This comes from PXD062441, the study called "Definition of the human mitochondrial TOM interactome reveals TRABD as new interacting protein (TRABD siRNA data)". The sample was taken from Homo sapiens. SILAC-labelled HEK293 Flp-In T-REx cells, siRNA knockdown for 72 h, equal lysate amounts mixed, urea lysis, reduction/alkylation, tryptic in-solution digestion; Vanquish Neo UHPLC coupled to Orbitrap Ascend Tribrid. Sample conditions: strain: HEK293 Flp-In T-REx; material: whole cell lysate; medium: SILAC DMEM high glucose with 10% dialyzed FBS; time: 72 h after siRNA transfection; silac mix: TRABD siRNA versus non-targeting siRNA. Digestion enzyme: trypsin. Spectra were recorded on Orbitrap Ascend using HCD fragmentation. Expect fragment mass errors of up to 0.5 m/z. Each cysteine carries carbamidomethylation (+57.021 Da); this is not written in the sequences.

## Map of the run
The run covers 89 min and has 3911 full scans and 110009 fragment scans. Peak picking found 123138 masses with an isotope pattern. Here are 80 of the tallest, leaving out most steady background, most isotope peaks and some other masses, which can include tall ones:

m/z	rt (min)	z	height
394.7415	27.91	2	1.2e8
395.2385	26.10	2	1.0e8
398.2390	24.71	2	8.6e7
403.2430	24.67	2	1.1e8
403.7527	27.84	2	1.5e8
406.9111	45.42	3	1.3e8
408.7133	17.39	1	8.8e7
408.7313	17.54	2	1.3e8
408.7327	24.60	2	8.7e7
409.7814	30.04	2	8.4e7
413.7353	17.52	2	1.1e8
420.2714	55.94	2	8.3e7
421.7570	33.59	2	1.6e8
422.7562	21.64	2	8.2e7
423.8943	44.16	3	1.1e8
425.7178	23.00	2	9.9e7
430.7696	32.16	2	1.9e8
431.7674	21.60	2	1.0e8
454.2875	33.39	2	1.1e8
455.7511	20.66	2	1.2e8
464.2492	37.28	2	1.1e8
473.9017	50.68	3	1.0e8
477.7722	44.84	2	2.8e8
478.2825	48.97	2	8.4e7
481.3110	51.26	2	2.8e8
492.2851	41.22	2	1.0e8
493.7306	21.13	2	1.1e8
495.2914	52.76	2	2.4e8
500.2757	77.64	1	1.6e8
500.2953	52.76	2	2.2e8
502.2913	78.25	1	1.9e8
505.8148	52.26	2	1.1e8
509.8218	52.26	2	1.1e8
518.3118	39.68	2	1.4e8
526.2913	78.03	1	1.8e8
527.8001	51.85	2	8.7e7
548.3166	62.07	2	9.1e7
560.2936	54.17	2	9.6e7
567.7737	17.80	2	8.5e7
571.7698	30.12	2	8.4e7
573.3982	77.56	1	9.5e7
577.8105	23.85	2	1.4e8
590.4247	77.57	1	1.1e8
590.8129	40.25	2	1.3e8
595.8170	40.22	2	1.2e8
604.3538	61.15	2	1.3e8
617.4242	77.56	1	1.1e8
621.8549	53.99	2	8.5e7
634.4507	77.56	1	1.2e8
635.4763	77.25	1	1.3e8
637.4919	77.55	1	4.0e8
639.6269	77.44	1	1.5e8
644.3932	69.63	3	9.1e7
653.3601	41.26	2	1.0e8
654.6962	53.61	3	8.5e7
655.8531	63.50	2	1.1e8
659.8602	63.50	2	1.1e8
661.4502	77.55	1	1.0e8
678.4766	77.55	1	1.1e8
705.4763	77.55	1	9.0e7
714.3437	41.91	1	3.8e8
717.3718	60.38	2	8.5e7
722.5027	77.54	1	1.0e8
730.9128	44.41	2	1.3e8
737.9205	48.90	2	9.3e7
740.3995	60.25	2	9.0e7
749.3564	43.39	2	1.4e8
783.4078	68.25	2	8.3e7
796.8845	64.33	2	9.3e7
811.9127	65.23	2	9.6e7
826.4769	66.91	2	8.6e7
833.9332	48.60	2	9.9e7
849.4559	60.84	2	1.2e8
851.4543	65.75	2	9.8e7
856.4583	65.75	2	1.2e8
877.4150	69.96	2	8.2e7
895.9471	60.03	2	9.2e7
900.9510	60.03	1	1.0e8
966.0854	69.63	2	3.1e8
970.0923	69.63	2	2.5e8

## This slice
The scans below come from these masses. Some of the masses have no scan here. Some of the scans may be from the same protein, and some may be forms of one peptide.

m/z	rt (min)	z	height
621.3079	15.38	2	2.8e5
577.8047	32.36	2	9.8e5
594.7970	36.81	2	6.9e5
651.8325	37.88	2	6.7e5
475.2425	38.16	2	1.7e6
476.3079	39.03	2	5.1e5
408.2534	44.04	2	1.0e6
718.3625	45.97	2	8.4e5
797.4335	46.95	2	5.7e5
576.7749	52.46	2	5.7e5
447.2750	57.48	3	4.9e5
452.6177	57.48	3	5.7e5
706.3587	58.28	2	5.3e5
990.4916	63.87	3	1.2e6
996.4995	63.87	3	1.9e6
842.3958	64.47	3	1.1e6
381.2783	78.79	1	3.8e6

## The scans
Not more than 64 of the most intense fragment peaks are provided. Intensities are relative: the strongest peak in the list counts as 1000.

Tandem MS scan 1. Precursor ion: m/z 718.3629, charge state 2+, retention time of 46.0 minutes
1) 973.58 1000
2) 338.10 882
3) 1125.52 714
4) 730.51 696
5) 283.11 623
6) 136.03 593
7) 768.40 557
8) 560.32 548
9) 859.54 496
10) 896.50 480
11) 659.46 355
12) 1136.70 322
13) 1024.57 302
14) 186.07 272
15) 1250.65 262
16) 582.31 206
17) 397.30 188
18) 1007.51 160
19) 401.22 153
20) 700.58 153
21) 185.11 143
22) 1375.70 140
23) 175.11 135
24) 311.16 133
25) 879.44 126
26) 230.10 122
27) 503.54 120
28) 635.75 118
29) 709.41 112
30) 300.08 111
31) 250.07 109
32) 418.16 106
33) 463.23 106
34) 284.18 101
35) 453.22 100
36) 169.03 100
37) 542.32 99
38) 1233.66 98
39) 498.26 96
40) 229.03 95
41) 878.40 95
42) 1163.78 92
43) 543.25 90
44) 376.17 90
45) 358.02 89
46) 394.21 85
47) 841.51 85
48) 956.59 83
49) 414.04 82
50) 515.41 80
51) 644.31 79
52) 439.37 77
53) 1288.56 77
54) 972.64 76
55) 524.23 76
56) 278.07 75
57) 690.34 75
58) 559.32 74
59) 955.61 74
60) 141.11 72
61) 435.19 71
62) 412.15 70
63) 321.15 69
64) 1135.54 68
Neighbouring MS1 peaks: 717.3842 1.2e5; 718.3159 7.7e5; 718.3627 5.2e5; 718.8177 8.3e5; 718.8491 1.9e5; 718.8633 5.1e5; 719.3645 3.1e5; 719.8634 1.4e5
Best hit: ANNYNEAVYLVR(+10.01) (prob. 99%)
Source protein: Nuclear cap-binding protein subunit 1 (NCBP1, Q09161)
Peak identities: 185.11 y(1); 284.18 y(2); 397.30 y(3); 560.32 y(4); 659.46 y(5); 730.51 y(6); 859.54 y(7); 973.58 y(8); 1136.70 y(9); 1250.65 y(10); 186.07 b(2); 300.08 b(3); 463.23 b(4); 542.32 y(4)-H2O; 841.51 y(7)-H2O; 955.61 y(8)-H2O; 956.59 y(8)-NH3; 169.03 b(2)-NH3; 283.11 b(3)-NH3; 559.32 b(5)-H2O; 1135.54 b(10)-NH3; 435.19 a(4); 1233.66 b(11)-H2O or y(10)-NH3; 709.41 precursor-H2O²⁺; 136.03 Y immonium

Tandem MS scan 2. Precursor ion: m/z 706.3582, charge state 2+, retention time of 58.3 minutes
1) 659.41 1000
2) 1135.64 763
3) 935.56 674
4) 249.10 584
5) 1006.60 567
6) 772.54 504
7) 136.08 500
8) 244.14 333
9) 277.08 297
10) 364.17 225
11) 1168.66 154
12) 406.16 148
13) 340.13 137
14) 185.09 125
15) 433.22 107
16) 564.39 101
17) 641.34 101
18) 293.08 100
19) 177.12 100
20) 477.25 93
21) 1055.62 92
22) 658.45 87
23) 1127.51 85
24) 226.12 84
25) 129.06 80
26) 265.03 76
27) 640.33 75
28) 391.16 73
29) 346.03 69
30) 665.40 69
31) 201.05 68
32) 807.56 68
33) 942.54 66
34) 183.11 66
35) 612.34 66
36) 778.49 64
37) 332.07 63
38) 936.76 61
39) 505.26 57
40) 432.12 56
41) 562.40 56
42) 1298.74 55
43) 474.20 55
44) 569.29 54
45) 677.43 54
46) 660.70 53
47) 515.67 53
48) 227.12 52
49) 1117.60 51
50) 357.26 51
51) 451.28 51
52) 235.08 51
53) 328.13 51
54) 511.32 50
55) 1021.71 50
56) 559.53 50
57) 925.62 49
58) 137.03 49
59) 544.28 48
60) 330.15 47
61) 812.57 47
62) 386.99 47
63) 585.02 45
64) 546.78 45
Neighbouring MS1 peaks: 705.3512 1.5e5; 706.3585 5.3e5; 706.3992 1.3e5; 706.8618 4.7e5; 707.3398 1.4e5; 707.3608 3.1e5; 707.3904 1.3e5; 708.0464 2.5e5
Best hit: LYEAYLPETFR(+10.01) (prob. 99%)
Source protein: Stromal membrane-associated protein 2 (SMAP2, Q8WU79)
Peak identities: 185.09 y(1); 332.07 y(2); 433.22 y(3); 562.40 y(4); 659.41 y(5); 772.54 y(6); 386.99 y(6)²⁺; 935.56 y(7); 1006.60 y(8); 1135.64 y(9); 1298.74 y(10); 277.08 b(2); 406.16 b(3); 477.25 b(4); 640.33 b(5); 544.28 y(4)-H2O; 1117.60 y(9)-H2O; 249.10 a(2); 612.34 a(5); 136.08 Y immonium

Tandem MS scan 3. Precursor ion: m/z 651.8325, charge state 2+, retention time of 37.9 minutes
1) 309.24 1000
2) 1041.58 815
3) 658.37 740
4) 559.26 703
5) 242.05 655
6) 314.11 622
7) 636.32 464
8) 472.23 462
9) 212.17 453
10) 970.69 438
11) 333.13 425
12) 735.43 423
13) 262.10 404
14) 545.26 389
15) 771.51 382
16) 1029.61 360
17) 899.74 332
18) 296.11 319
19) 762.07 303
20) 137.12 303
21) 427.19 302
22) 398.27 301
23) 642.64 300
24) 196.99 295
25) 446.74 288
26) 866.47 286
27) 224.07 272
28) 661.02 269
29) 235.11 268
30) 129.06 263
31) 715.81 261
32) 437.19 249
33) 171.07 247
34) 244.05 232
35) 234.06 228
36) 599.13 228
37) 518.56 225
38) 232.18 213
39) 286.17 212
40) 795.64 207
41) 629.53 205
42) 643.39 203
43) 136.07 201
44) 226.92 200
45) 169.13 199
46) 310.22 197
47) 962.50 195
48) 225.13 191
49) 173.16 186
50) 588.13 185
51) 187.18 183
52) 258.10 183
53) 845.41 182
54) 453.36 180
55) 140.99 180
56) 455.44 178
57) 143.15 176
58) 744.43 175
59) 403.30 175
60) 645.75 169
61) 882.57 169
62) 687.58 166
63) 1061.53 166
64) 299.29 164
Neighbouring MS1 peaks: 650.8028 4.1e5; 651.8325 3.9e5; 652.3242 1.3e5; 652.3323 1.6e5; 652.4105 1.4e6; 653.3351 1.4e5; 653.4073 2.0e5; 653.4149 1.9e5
Best hit: TCAAQLVSYPGK(+8.01) (prob. 99%)
Source protein: Nuclear cap-binding protein subunit 1 (NCBP1, Q09161)
Peak identities: 212.17 y(2); 309.24 y(3); 472.23 y(4); 559.26 y(5); 658.37 y(6); 771.51 y(7); 970.69 y(9); 1041.58 y(10); 262.10 b(2); 333.13 b(3); 744.43 b(7); 137.12 y(1)-H2O; 244.05 b(2)-H2O; 234.06 a(2); 642.64 precursor-H2O²⁺; 136.07 Y immonium

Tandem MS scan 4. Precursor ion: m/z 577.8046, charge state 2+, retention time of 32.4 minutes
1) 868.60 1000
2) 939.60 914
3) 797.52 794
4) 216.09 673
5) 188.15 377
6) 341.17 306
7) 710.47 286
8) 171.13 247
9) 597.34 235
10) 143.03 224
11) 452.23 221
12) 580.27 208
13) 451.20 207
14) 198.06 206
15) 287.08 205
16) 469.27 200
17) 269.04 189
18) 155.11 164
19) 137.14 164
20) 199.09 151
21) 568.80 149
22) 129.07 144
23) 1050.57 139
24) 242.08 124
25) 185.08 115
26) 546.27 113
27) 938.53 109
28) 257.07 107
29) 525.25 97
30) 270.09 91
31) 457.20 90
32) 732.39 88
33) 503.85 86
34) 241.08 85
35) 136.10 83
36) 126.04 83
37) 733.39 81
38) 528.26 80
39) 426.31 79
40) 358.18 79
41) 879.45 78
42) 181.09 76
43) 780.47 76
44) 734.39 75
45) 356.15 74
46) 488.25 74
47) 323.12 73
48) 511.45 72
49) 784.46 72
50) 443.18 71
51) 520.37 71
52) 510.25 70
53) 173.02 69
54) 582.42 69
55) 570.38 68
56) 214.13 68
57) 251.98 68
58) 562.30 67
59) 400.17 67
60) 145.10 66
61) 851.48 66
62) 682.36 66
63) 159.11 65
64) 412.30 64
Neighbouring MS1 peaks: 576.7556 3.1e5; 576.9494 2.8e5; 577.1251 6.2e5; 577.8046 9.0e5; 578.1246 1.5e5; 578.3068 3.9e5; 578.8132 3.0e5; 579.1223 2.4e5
Best hit: NTAASLQQWK(+8.01) (prob. 99%)
Source protein: Survival motor neuron protein (SMN1, Q16637)
Peak identities: 155.11 y(1); 341.17 y(2); 469.27 y(3); 597.34 y(4); 710.47 y(5); 797.52 y(6); 868.60 y(7); 939.60 y(8); 216.09 b(2); 287.08 b(3); 358.18 b(4); 137.14 y(1)-H2O; 323.12 y(2)-H2O; 451.20 y(3)-H2O; 452.23 y(3)-NH3; 580.27 y(4)-NH3; 780.47 y(6)-NH3; 851.48 y(7)-NH3; 198.06 b(2)-H2O; 269.04 b(3)-H2O; 188.15 a(2); 568.80 precursor-H2O²⁺; 159.11 W immonium

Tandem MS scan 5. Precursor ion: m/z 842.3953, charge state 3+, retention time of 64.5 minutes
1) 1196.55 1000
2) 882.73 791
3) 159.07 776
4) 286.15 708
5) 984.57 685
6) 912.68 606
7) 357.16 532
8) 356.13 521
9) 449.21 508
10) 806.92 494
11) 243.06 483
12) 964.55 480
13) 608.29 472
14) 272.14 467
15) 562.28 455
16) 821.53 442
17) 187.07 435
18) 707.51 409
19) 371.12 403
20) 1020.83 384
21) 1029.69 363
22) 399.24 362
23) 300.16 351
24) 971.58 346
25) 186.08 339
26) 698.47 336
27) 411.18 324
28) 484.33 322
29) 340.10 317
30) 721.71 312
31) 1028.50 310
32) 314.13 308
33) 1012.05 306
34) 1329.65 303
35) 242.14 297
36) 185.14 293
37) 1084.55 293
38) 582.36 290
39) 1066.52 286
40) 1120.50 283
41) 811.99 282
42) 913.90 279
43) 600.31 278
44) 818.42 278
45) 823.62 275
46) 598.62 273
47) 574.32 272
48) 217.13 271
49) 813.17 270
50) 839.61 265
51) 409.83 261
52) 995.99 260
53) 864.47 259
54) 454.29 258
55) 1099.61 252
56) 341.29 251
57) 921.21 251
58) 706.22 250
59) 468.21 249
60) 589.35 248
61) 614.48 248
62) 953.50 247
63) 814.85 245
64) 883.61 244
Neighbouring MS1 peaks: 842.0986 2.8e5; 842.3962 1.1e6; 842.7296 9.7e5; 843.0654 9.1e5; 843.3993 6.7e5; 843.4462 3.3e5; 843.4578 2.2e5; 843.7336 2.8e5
Best hit: ANIVAYHDSIMNPDYNVEFFR(+10.01) (prob. 99%)
Source protein: SUMO-activating enzyme subunit 2 (UBA2, Q9UBT2)
Peak identities: 185.14 y(1); 608.29 y(4); 707.51 y(5); 821.53 y(6); 984.57 y(7); 1099.61 y(8); 1196.55 y(9); 721.71 y(11)²⁺; 186.08 b(2); 971.58 b(9); 1084.55 b(10); 1329.65 b(12); 614.48 b(6)-H2O; 953.50 b(9)-H2O; 1066.52 b(10)-H2O

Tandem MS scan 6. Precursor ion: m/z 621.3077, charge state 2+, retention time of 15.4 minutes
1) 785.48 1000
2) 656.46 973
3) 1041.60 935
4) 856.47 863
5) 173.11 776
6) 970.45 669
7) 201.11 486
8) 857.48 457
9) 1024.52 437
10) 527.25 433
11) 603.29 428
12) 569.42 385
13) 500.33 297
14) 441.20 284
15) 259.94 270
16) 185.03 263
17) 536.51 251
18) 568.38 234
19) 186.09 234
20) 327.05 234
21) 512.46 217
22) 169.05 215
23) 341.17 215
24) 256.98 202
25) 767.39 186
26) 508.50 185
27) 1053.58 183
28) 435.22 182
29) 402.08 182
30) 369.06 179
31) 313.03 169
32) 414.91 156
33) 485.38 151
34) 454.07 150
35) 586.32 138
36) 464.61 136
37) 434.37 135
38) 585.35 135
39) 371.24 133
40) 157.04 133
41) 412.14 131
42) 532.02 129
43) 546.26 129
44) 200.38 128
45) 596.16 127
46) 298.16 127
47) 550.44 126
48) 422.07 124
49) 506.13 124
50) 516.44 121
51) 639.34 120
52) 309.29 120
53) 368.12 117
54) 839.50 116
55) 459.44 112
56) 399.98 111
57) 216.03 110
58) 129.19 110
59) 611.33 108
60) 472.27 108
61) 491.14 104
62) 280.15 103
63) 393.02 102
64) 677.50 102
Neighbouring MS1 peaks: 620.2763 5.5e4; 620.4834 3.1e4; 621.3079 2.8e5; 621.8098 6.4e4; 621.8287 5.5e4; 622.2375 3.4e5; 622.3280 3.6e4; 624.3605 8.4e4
Best hit: SLANAESQQQR(+10.01) (prob. 99%)
Source protein: GPN-loop GTPase 1 (GPN1, Q9HCN4)
Peak identities: 185.03 y(1); 441.20 y(3); 569.42 y(4); 656.46 y(5); 785.48 y(6); 856.47 y(7); 970.45 y(8); 1041.60 y(9); 201.11 b(2); 586.32 b(6); 639.34 y(5)-NH3; 767.39 y(6)-H2O; 368.12 b(4)-H2O; 568.38 b(6)-H2O; 173.11 a(2); 857.48 y(7) iso1

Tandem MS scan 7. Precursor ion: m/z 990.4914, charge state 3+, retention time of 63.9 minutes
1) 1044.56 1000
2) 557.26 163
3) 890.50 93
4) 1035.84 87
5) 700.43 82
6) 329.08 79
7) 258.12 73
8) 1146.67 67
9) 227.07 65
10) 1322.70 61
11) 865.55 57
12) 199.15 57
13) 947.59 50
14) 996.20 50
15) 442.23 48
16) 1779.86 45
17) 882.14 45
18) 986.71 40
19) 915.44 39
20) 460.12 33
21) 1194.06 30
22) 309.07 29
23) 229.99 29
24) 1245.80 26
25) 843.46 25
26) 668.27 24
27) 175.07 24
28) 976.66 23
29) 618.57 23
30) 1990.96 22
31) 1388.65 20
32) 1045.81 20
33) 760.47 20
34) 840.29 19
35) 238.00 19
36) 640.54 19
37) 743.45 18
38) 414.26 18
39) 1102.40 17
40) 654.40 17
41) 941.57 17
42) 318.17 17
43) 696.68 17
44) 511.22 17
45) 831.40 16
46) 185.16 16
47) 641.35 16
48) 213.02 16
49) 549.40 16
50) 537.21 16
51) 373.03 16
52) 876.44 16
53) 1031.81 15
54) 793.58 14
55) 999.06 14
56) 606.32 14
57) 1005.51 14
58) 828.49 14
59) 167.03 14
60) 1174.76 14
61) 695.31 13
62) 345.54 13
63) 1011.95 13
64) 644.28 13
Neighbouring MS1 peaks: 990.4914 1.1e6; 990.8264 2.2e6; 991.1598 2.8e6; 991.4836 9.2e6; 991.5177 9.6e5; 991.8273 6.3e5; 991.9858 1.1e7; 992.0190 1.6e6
Best hit: LLVPCALDPPNPNCYVCASKPEVTVR (prob. 99%)
Source protein: SUMO-activating enzyme subunit 2 (UBA2, Q9UBT2)
Peak identities: 175.07 y(1); 700.43 y(6); 986.71 y(9); 1146.67 y(10); 1245.80 y(11); 1779.86 y(15); 890.50 y(15)²⁺; 947.59 y(16)²⁺; 1990.96 y(17); 996.20 y(17)²⁺; 1044.56 y(18)²⁺; 1194.06 y(21)²⁺; 1322.70 y(23)²⁺; 227.07 b(2); 1035.84 y(18)-H2O²⁺; 199.15 a(2)

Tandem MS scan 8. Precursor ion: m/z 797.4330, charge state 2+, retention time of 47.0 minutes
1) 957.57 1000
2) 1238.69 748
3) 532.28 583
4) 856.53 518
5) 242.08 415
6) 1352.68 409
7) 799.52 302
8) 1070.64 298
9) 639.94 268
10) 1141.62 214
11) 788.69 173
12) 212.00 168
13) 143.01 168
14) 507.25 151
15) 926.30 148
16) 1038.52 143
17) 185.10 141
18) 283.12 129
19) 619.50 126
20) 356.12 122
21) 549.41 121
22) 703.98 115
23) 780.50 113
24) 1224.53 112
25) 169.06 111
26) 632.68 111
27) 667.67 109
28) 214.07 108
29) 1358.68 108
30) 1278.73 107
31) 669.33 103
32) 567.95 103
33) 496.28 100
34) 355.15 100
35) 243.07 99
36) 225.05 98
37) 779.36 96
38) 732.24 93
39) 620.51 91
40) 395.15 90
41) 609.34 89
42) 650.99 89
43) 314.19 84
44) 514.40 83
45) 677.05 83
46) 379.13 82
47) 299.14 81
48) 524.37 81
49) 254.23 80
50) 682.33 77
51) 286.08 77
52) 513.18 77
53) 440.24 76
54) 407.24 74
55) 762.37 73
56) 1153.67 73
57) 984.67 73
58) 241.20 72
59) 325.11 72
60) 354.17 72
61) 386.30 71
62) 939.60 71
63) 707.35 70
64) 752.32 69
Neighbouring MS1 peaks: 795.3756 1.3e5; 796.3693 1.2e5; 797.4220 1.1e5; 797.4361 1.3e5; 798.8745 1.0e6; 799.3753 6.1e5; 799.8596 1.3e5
Best hit: LQNPAITGPAVPYSR(+10.01) (prob. 99%)
Source protein: E3 ubiquitin-protein ligase NEDD4-like (NEDD4L, Q96PU5)
Peak identities: 185.10 y(1); 532.28 y(4); 799.52 y(7); 856.53 y(8); 957.57 y(9); 1070.64 y(10); 1141.62 y(11); 1238.69 y(12); 1352.68 y(13); 677.05 y(13)²⁺; 242.08 b(2); 356.12 b(3); 524.37 b(5); 254.23 y(2)-H2O; 939.60 y(9)-H2O; 225.05 b(2)-NH3; 507.25 b(5)-NH3; 214.07 a(2); 496.28 a(5); 609.34 a(6); 788.69 precursor-H2O²⁺

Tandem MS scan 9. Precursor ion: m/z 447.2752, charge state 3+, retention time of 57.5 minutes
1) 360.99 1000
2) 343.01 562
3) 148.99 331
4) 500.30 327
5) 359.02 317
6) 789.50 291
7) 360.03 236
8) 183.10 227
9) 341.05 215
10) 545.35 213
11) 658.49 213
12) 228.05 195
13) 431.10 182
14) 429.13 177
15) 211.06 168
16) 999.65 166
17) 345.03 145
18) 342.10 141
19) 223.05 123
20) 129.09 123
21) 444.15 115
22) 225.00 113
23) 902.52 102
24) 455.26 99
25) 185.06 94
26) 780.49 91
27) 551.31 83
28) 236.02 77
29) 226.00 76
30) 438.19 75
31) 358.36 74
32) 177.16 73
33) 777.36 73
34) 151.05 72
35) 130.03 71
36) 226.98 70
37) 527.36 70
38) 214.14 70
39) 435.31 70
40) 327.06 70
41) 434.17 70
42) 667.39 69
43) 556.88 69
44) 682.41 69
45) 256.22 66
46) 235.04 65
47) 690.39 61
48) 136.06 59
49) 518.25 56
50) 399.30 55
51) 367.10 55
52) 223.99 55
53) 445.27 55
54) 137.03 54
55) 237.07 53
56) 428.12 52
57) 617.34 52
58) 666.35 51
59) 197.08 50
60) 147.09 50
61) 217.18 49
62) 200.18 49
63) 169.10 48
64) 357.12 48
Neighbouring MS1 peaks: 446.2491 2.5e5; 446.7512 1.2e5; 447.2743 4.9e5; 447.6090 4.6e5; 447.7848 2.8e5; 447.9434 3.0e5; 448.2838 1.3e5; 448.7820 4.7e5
Best hit: VQIPIMLVGNKK (prob. 99%)
Source protein: GTP-binding protein Rheb (RHEB, Q15382)
Peak identities: 147.09 y(1); 545.35 y(5); 658.49 y(6); 789.50 y(7); 902.52 y(8); 999.65 y(9); 500.30 y(9)²⁺; 556.88 y(10)²⁺; 228.05 b(2); 438.19 b(4); 551.31 b(5); 682.41 b(6); 129.09 y(1)-H2O; 527.36 y(5)-H2O; 211.06 b(2)-NH3; 200.18 a(2)

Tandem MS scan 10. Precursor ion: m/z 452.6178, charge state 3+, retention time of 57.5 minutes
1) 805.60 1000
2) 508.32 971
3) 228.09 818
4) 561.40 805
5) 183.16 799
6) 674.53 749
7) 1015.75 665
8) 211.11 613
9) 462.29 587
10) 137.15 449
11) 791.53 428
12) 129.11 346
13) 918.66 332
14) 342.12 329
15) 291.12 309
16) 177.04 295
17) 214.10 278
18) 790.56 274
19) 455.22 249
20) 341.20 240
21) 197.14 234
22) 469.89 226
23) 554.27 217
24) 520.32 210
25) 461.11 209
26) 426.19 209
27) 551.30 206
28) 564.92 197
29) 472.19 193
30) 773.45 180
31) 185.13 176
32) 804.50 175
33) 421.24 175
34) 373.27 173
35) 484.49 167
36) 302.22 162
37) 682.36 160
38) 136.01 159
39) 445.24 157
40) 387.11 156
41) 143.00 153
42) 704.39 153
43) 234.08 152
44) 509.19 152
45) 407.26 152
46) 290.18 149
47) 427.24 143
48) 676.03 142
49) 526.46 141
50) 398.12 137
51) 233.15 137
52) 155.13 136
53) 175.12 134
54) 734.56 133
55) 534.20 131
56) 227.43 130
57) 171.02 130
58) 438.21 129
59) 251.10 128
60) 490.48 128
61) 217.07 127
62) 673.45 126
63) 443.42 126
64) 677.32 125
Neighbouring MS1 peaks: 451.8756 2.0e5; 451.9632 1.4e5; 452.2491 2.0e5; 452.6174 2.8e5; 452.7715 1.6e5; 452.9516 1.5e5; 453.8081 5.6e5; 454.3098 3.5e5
Relative to scan 9, the neutral mass is about 16.03 Da heavier. Recurring here: scan 9's b(2), b(4), b(5) and b(6). Shifted by that mass: scan 9's y(5) to 561.40, y(6) to 674.53, y(7) to 805.60, y(8) to 918.66, y(9) to 1015.75.
Best hit: VQIPIMLVGNK(+8.01)K(+8.01) (prob. 99%)
Source protein: GTP-binding protein Rheb (RHEB, Q15382)
Peak identities: 155.13 y(1); 291.12 y(2); 462.29 y(4); 561.40 y(5); 674.53 y(6); 805.60 y(7); 918.66 y(8); 1015.75 y(9); 508.32 y(9)²⁺; 564.92 y(10)²⁺; 228.09 b(2); 341.20 b(3); 438.21 b(4); 551.30 b(5); 682.36 b(6); 342.12 b(6)²⁺; 137.15 y(1)-H2O; 211.11 b(2)-NH3; 421.24 b(4)-NH3

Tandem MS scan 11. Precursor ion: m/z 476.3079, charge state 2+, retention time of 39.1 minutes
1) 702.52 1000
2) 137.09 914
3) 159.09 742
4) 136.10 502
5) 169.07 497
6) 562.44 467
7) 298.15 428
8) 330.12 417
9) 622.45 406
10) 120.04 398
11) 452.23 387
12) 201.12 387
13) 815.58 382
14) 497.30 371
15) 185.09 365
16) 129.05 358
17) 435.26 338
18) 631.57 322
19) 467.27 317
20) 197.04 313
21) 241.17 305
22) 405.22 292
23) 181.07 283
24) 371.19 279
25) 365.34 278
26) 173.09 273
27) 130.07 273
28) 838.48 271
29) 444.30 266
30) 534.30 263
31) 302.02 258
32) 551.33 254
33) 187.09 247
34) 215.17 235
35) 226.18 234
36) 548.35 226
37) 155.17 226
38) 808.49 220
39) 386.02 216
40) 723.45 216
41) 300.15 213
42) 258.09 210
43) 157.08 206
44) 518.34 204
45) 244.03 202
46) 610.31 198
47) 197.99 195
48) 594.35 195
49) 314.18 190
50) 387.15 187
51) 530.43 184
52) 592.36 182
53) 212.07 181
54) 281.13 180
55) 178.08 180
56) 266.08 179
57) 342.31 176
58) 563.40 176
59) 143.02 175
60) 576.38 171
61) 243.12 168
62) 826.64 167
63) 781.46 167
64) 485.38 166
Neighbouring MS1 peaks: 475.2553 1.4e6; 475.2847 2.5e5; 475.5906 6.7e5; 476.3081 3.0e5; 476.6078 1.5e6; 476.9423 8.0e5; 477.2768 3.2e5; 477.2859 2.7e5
Best hit: K(+8.01)IAILGYR(+10.01) (prob. 90%)
Source protein: GTP-binding protein Rheb (RHEB, Q15382)
Peak identities: 185.09 y(1); 405.22 y(3); 518.34 y(4); 631.57 y(5); 702.52 y(6); 815.58 y(7); 530.43 b(5)-NH3; 467.27 precursor-H2O²⁺; 136.10 Y immonium

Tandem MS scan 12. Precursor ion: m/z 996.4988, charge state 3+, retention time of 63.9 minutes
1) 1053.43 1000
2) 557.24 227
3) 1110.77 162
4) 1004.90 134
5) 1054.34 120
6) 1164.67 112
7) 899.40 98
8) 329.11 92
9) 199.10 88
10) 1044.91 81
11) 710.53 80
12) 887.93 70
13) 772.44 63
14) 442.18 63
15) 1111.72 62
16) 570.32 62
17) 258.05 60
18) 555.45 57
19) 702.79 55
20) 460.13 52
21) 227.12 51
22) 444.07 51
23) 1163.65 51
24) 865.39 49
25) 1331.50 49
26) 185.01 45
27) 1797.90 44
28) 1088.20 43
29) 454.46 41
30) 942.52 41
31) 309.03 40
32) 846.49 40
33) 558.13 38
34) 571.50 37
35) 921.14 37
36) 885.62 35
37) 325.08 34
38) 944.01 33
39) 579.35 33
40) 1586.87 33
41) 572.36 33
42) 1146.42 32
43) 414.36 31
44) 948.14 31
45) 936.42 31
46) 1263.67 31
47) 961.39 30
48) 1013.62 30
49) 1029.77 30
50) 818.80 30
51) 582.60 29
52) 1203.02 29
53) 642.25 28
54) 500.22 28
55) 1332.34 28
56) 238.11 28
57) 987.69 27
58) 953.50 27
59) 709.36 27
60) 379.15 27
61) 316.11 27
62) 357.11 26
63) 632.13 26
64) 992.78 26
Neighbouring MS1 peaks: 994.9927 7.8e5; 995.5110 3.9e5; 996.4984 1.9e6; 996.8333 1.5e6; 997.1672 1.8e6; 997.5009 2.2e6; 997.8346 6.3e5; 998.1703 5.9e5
Compared with scan 7, this peptide measures about 18.02 Da heavier. Shared peaks include that scan's b(2). Moved by the same mass, divided by the ion's charge: that scan's y(10) to 1164.67, y(11) to 1263.67, y(15) to 1797.90, y(15)²⁺ to 899.40, y(18)²⁺ to 1053.43.
Best hit: LLVPCALDPPNPNCYVCASK(+8.01)PEVTVR(+10.01) (prob. 99%)
Source protein: SUMO-activating enzyme subunit 2 (UBA2, Q9UBT2)
Peak identities: 185.01 y(1); 710.53 y(6); 846.49 y(7); 1164.67 y(10); 1263.67 y(11); 1586.87 y(13); 1797.90 y(15); 899.40 y(15)²⁺; 1053.43 y(18)²⁺; 1110.77 y(19)²⁺; 227.12 b(2); 992.78 b(17)²⁺; 987.69 y(9)-NH3; 199.10 a(2); 555.45 a(5); 1004.90 y(9) or y(17)²⁺; 1044.91 y(18)-H2O²⁺ or y(18)-NH3²⁺

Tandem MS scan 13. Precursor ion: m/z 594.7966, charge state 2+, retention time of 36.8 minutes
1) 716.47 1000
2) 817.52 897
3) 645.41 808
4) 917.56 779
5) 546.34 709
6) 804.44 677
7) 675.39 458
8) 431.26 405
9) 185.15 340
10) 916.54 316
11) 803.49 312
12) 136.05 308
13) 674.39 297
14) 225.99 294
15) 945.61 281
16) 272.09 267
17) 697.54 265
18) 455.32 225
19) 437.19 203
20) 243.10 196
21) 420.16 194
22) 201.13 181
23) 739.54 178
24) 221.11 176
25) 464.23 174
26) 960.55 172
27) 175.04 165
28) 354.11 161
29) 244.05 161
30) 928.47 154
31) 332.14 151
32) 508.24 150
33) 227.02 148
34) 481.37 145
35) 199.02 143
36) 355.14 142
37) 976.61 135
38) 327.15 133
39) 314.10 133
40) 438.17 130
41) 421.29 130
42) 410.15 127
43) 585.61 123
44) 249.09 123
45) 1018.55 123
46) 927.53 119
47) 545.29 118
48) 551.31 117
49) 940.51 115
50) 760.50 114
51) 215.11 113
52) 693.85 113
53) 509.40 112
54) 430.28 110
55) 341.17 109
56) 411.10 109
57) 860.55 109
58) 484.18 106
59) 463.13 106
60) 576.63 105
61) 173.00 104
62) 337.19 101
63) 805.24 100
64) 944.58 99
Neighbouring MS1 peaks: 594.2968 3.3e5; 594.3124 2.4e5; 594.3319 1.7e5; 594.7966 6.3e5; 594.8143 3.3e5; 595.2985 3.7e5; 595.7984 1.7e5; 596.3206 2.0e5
Best hit: ENQTAVDVFR(+10.01) (prob. 99%)
Source protein: GTP-binding protein Rheb (RHEB, Q15382)
Peak identities: 185.15 y(1); 332.14 y(2); 431.26 y(3); 546.34 y(4); 645.41 y(5); 716.47 y(6); 817.52 y(7); 945.61 y(8); 927.53 y(8)-H2O; 354.11 b(3)-H2O; 455.32 b(4)-H2O

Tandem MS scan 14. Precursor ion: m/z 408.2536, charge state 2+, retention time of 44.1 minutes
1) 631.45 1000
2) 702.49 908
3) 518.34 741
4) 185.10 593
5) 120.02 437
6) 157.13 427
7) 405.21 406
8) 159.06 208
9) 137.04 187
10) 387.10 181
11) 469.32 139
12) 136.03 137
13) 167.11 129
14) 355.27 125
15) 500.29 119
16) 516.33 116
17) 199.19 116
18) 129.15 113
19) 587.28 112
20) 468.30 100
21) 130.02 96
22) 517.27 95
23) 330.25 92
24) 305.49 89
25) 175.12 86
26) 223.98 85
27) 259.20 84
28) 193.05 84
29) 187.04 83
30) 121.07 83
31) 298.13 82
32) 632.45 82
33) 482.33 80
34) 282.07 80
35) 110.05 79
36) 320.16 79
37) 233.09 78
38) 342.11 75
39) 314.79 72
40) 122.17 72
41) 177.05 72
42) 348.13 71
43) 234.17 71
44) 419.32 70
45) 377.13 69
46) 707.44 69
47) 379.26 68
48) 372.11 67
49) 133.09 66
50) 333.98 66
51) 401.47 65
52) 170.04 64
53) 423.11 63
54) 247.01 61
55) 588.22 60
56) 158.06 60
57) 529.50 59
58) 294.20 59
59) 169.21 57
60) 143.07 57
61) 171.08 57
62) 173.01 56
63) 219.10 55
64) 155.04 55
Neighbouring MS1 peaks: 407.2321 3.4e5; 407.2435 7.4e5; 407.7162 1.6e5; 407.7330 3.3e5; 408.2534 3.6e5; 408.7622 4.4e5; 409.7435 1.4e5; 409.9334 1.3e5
Compared with scan 11, the neutral mass is about 136.11 Da lighter. The peaks in common include that scan's y(1), y(3), y(4), y(5) and y(6).
Best hit: IAILGYR(+10.01) (prob. 99%)
Source protein: GTP-binding protein Rheb (RHEB, Q15382)
Peak identities: 185.10 y(1); 348.13 y(2); 405.21 y(3); 518.34 y(4); 631.45 y(5); 702.49 y(6); 298.13 b(3); 468.30 b(5); 330.25 y(2)-H2O; 157.13 a(2); 167.11 b(2)-H2O or y(1)-H2O; 136.03 Y immonium; 632.45 y(5) iso1

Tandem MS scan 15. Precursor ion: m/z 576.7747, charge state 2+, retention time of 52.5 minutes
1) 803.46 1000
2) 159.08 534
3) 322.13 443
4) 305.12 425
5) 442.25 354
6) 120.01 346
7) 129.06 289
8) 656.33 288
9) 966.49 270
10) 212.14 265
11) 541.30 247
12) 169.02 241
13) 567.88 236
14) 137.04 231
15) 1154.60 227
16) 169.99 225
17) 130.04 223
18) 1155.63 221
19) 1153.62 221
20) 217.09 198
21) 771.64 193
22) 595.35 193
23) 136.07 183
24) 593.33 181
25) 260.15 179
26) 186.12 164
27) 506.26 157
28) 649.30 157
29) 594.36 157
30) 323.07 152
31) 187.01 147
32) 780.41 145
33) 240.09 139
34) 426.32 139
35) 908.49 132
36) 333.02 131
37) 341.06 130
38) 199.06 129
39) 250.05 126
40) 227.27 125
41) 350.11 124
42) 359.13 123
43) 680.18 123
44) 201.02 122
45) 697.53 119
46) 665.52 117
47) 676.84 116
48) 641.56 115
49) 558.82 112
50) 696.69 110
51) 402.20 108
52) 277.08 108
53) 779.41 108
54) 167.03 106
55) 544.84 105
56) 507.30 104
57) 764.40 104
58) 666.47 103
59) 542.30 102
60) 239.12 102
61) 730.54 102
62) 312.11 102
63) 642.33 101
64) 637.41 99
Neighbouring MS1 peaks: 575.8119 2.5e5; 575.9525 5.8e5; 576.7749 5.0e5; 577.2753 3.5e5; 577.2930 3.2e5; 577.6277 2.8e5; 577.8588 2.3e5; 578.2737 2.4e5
Best hit: WYFDVTEGK(+8.01) (prob. 99%)
Source protein: Amyloid-beta precursor protein (APP, P05067)
Peak identities: 212.14 y(2); 341.06 y(3); 442.25 y(4); 541.30 y(5); 656.33 y(6); 803.46 y(7); 402.20 y(7)²⁺; 966.49 y(8); 350.11 b(2); 137.04 y(1)-H2O; 322.13 a(2); 567.88 precursor-H2O²⁺; 120.01 F immonium; 136.07 Y immonium; 542.30 y(5) iso1

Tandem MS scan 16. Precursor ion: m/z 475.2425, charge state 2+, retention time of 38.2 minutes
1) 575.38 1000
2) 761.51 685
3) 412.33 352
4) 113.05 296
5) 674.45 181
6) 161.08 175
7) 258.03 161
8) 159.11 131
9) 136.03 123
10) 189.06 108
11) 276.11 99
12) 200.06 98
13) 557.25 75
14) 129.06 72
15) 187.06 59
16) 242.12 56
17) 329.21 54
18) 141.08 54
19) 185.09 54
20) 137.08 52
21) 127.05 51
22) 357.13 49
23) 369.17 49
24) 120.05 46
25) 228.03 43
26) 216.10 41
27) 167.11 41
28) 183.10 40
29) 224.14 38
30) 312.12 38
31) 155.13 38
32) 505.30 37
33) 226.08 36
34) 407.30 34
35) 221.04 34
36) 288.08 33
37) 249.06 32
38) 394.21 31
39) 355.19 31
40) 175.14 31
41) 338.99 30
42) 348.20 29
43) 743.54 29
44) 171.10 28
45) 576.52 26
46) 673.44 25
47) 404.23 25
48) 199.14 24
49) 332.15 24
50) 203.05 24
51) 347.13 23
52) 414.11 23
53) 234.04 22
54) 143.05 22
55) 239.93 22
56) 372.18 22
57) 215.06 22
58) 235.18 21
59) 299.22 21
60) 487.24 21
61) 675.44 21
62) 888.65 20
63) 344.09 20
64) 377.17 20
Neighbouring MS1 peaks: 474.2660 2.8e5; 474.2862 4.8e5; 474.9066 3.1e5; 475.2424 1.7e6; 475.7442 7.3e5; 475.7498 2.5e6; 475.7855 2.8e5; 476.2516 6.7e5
Best hit: GMSVYGLGR(+10.01) (prob. 99%)
Source protein: Calponin-3 (CNN3, Q15417)
Peak identities: 185.09 y(1); 242.12 y(2); 355.19 y(3); 412.33 y(4); 575.38 y(5); 674.45 y(6); 761.51 y(7); 189.06 b(2); 276.11 b(3); 167.11 y(1)-H2O; 224.14 y(2)-H2O; 171.10 b(2)-H2O; 258.03 b(3)-H2O; 357.13 b(4)-H2O; 161.08 a(2); 136.03 Y immonium; 576.52 y(5) iso1; 675.44 y(6) iso1

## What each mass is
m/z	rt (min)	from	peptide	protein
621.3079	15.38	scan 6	SLANAESQQQR(+10.01)	GPN1
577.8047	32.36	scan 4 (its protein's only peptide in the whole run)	NTAASLQQWK(+8.01)	SMN1 (rests on one peptide)
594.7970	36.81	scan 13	ENQTAVDVFR(+10.01)	RHEB
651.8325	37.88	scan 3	TCAAQLVSYPGK(+8.01)	NCBP1
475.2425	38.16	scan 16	GMSVYGLGR(+10.01)	CNN3
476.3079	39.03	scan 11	K(+8.01)IAILGYR(+10.01)	RHEB
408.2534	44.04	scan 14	IAILGYR(+10.01)	RHEB
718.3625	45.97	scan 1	ANNYNEAVYLVR(+10.01)	NCBP1
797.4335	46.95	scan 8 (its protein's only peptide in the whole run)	LQNPAITGPAVPYSR(+10.01)	NEDD4L (rests on one peptide)
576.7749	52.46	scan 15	WYFDVTEGK(+8.01)	APP
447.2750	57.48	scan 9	VQIPIMLVGNKK	RHEB
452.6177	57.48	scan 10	VQIPIMLVGNK(+8.01)K(+8.01)	RHEB
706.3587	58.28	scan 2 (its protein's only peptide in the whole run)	LYEAYLPETFR(+10.01)	SMAP2 (rests on one peptide)
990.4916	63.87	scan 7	LLVPCALDPPNPNCYVCASKPEVTVR	UBA2
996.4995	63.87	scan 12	LLVPCALDPPNPNCYVCASK(+8.01)PEVTVR(+10.01)	UBA2
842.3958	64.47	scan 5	ANIVAYHDSIMNPDYNVEFFR(+10.01)	UBA2
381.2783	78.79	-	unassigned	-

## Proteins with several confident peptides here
- Scans 1 and 3: 2 peptides of Nuclear cap-binding protein subunit 1 (NCBP1, Q09161). These scans cover residues 118-129 and 331-342 of its 790 residues.
- Scans 5, 7 and 12: 2 peptides of SUMO-activating enzyme subunit 2 (UBA2, Q9UBT2). These scans cover residues 87-107 and 428-453 of its 640 residues.
- Scans 9, 10, 11, 13 and 14: 4 peptides of GTP-binding protein Rheb (RHEB, Q15382). These scans cover residues 8-15, 110-121 and 152-161 of its 184 residues.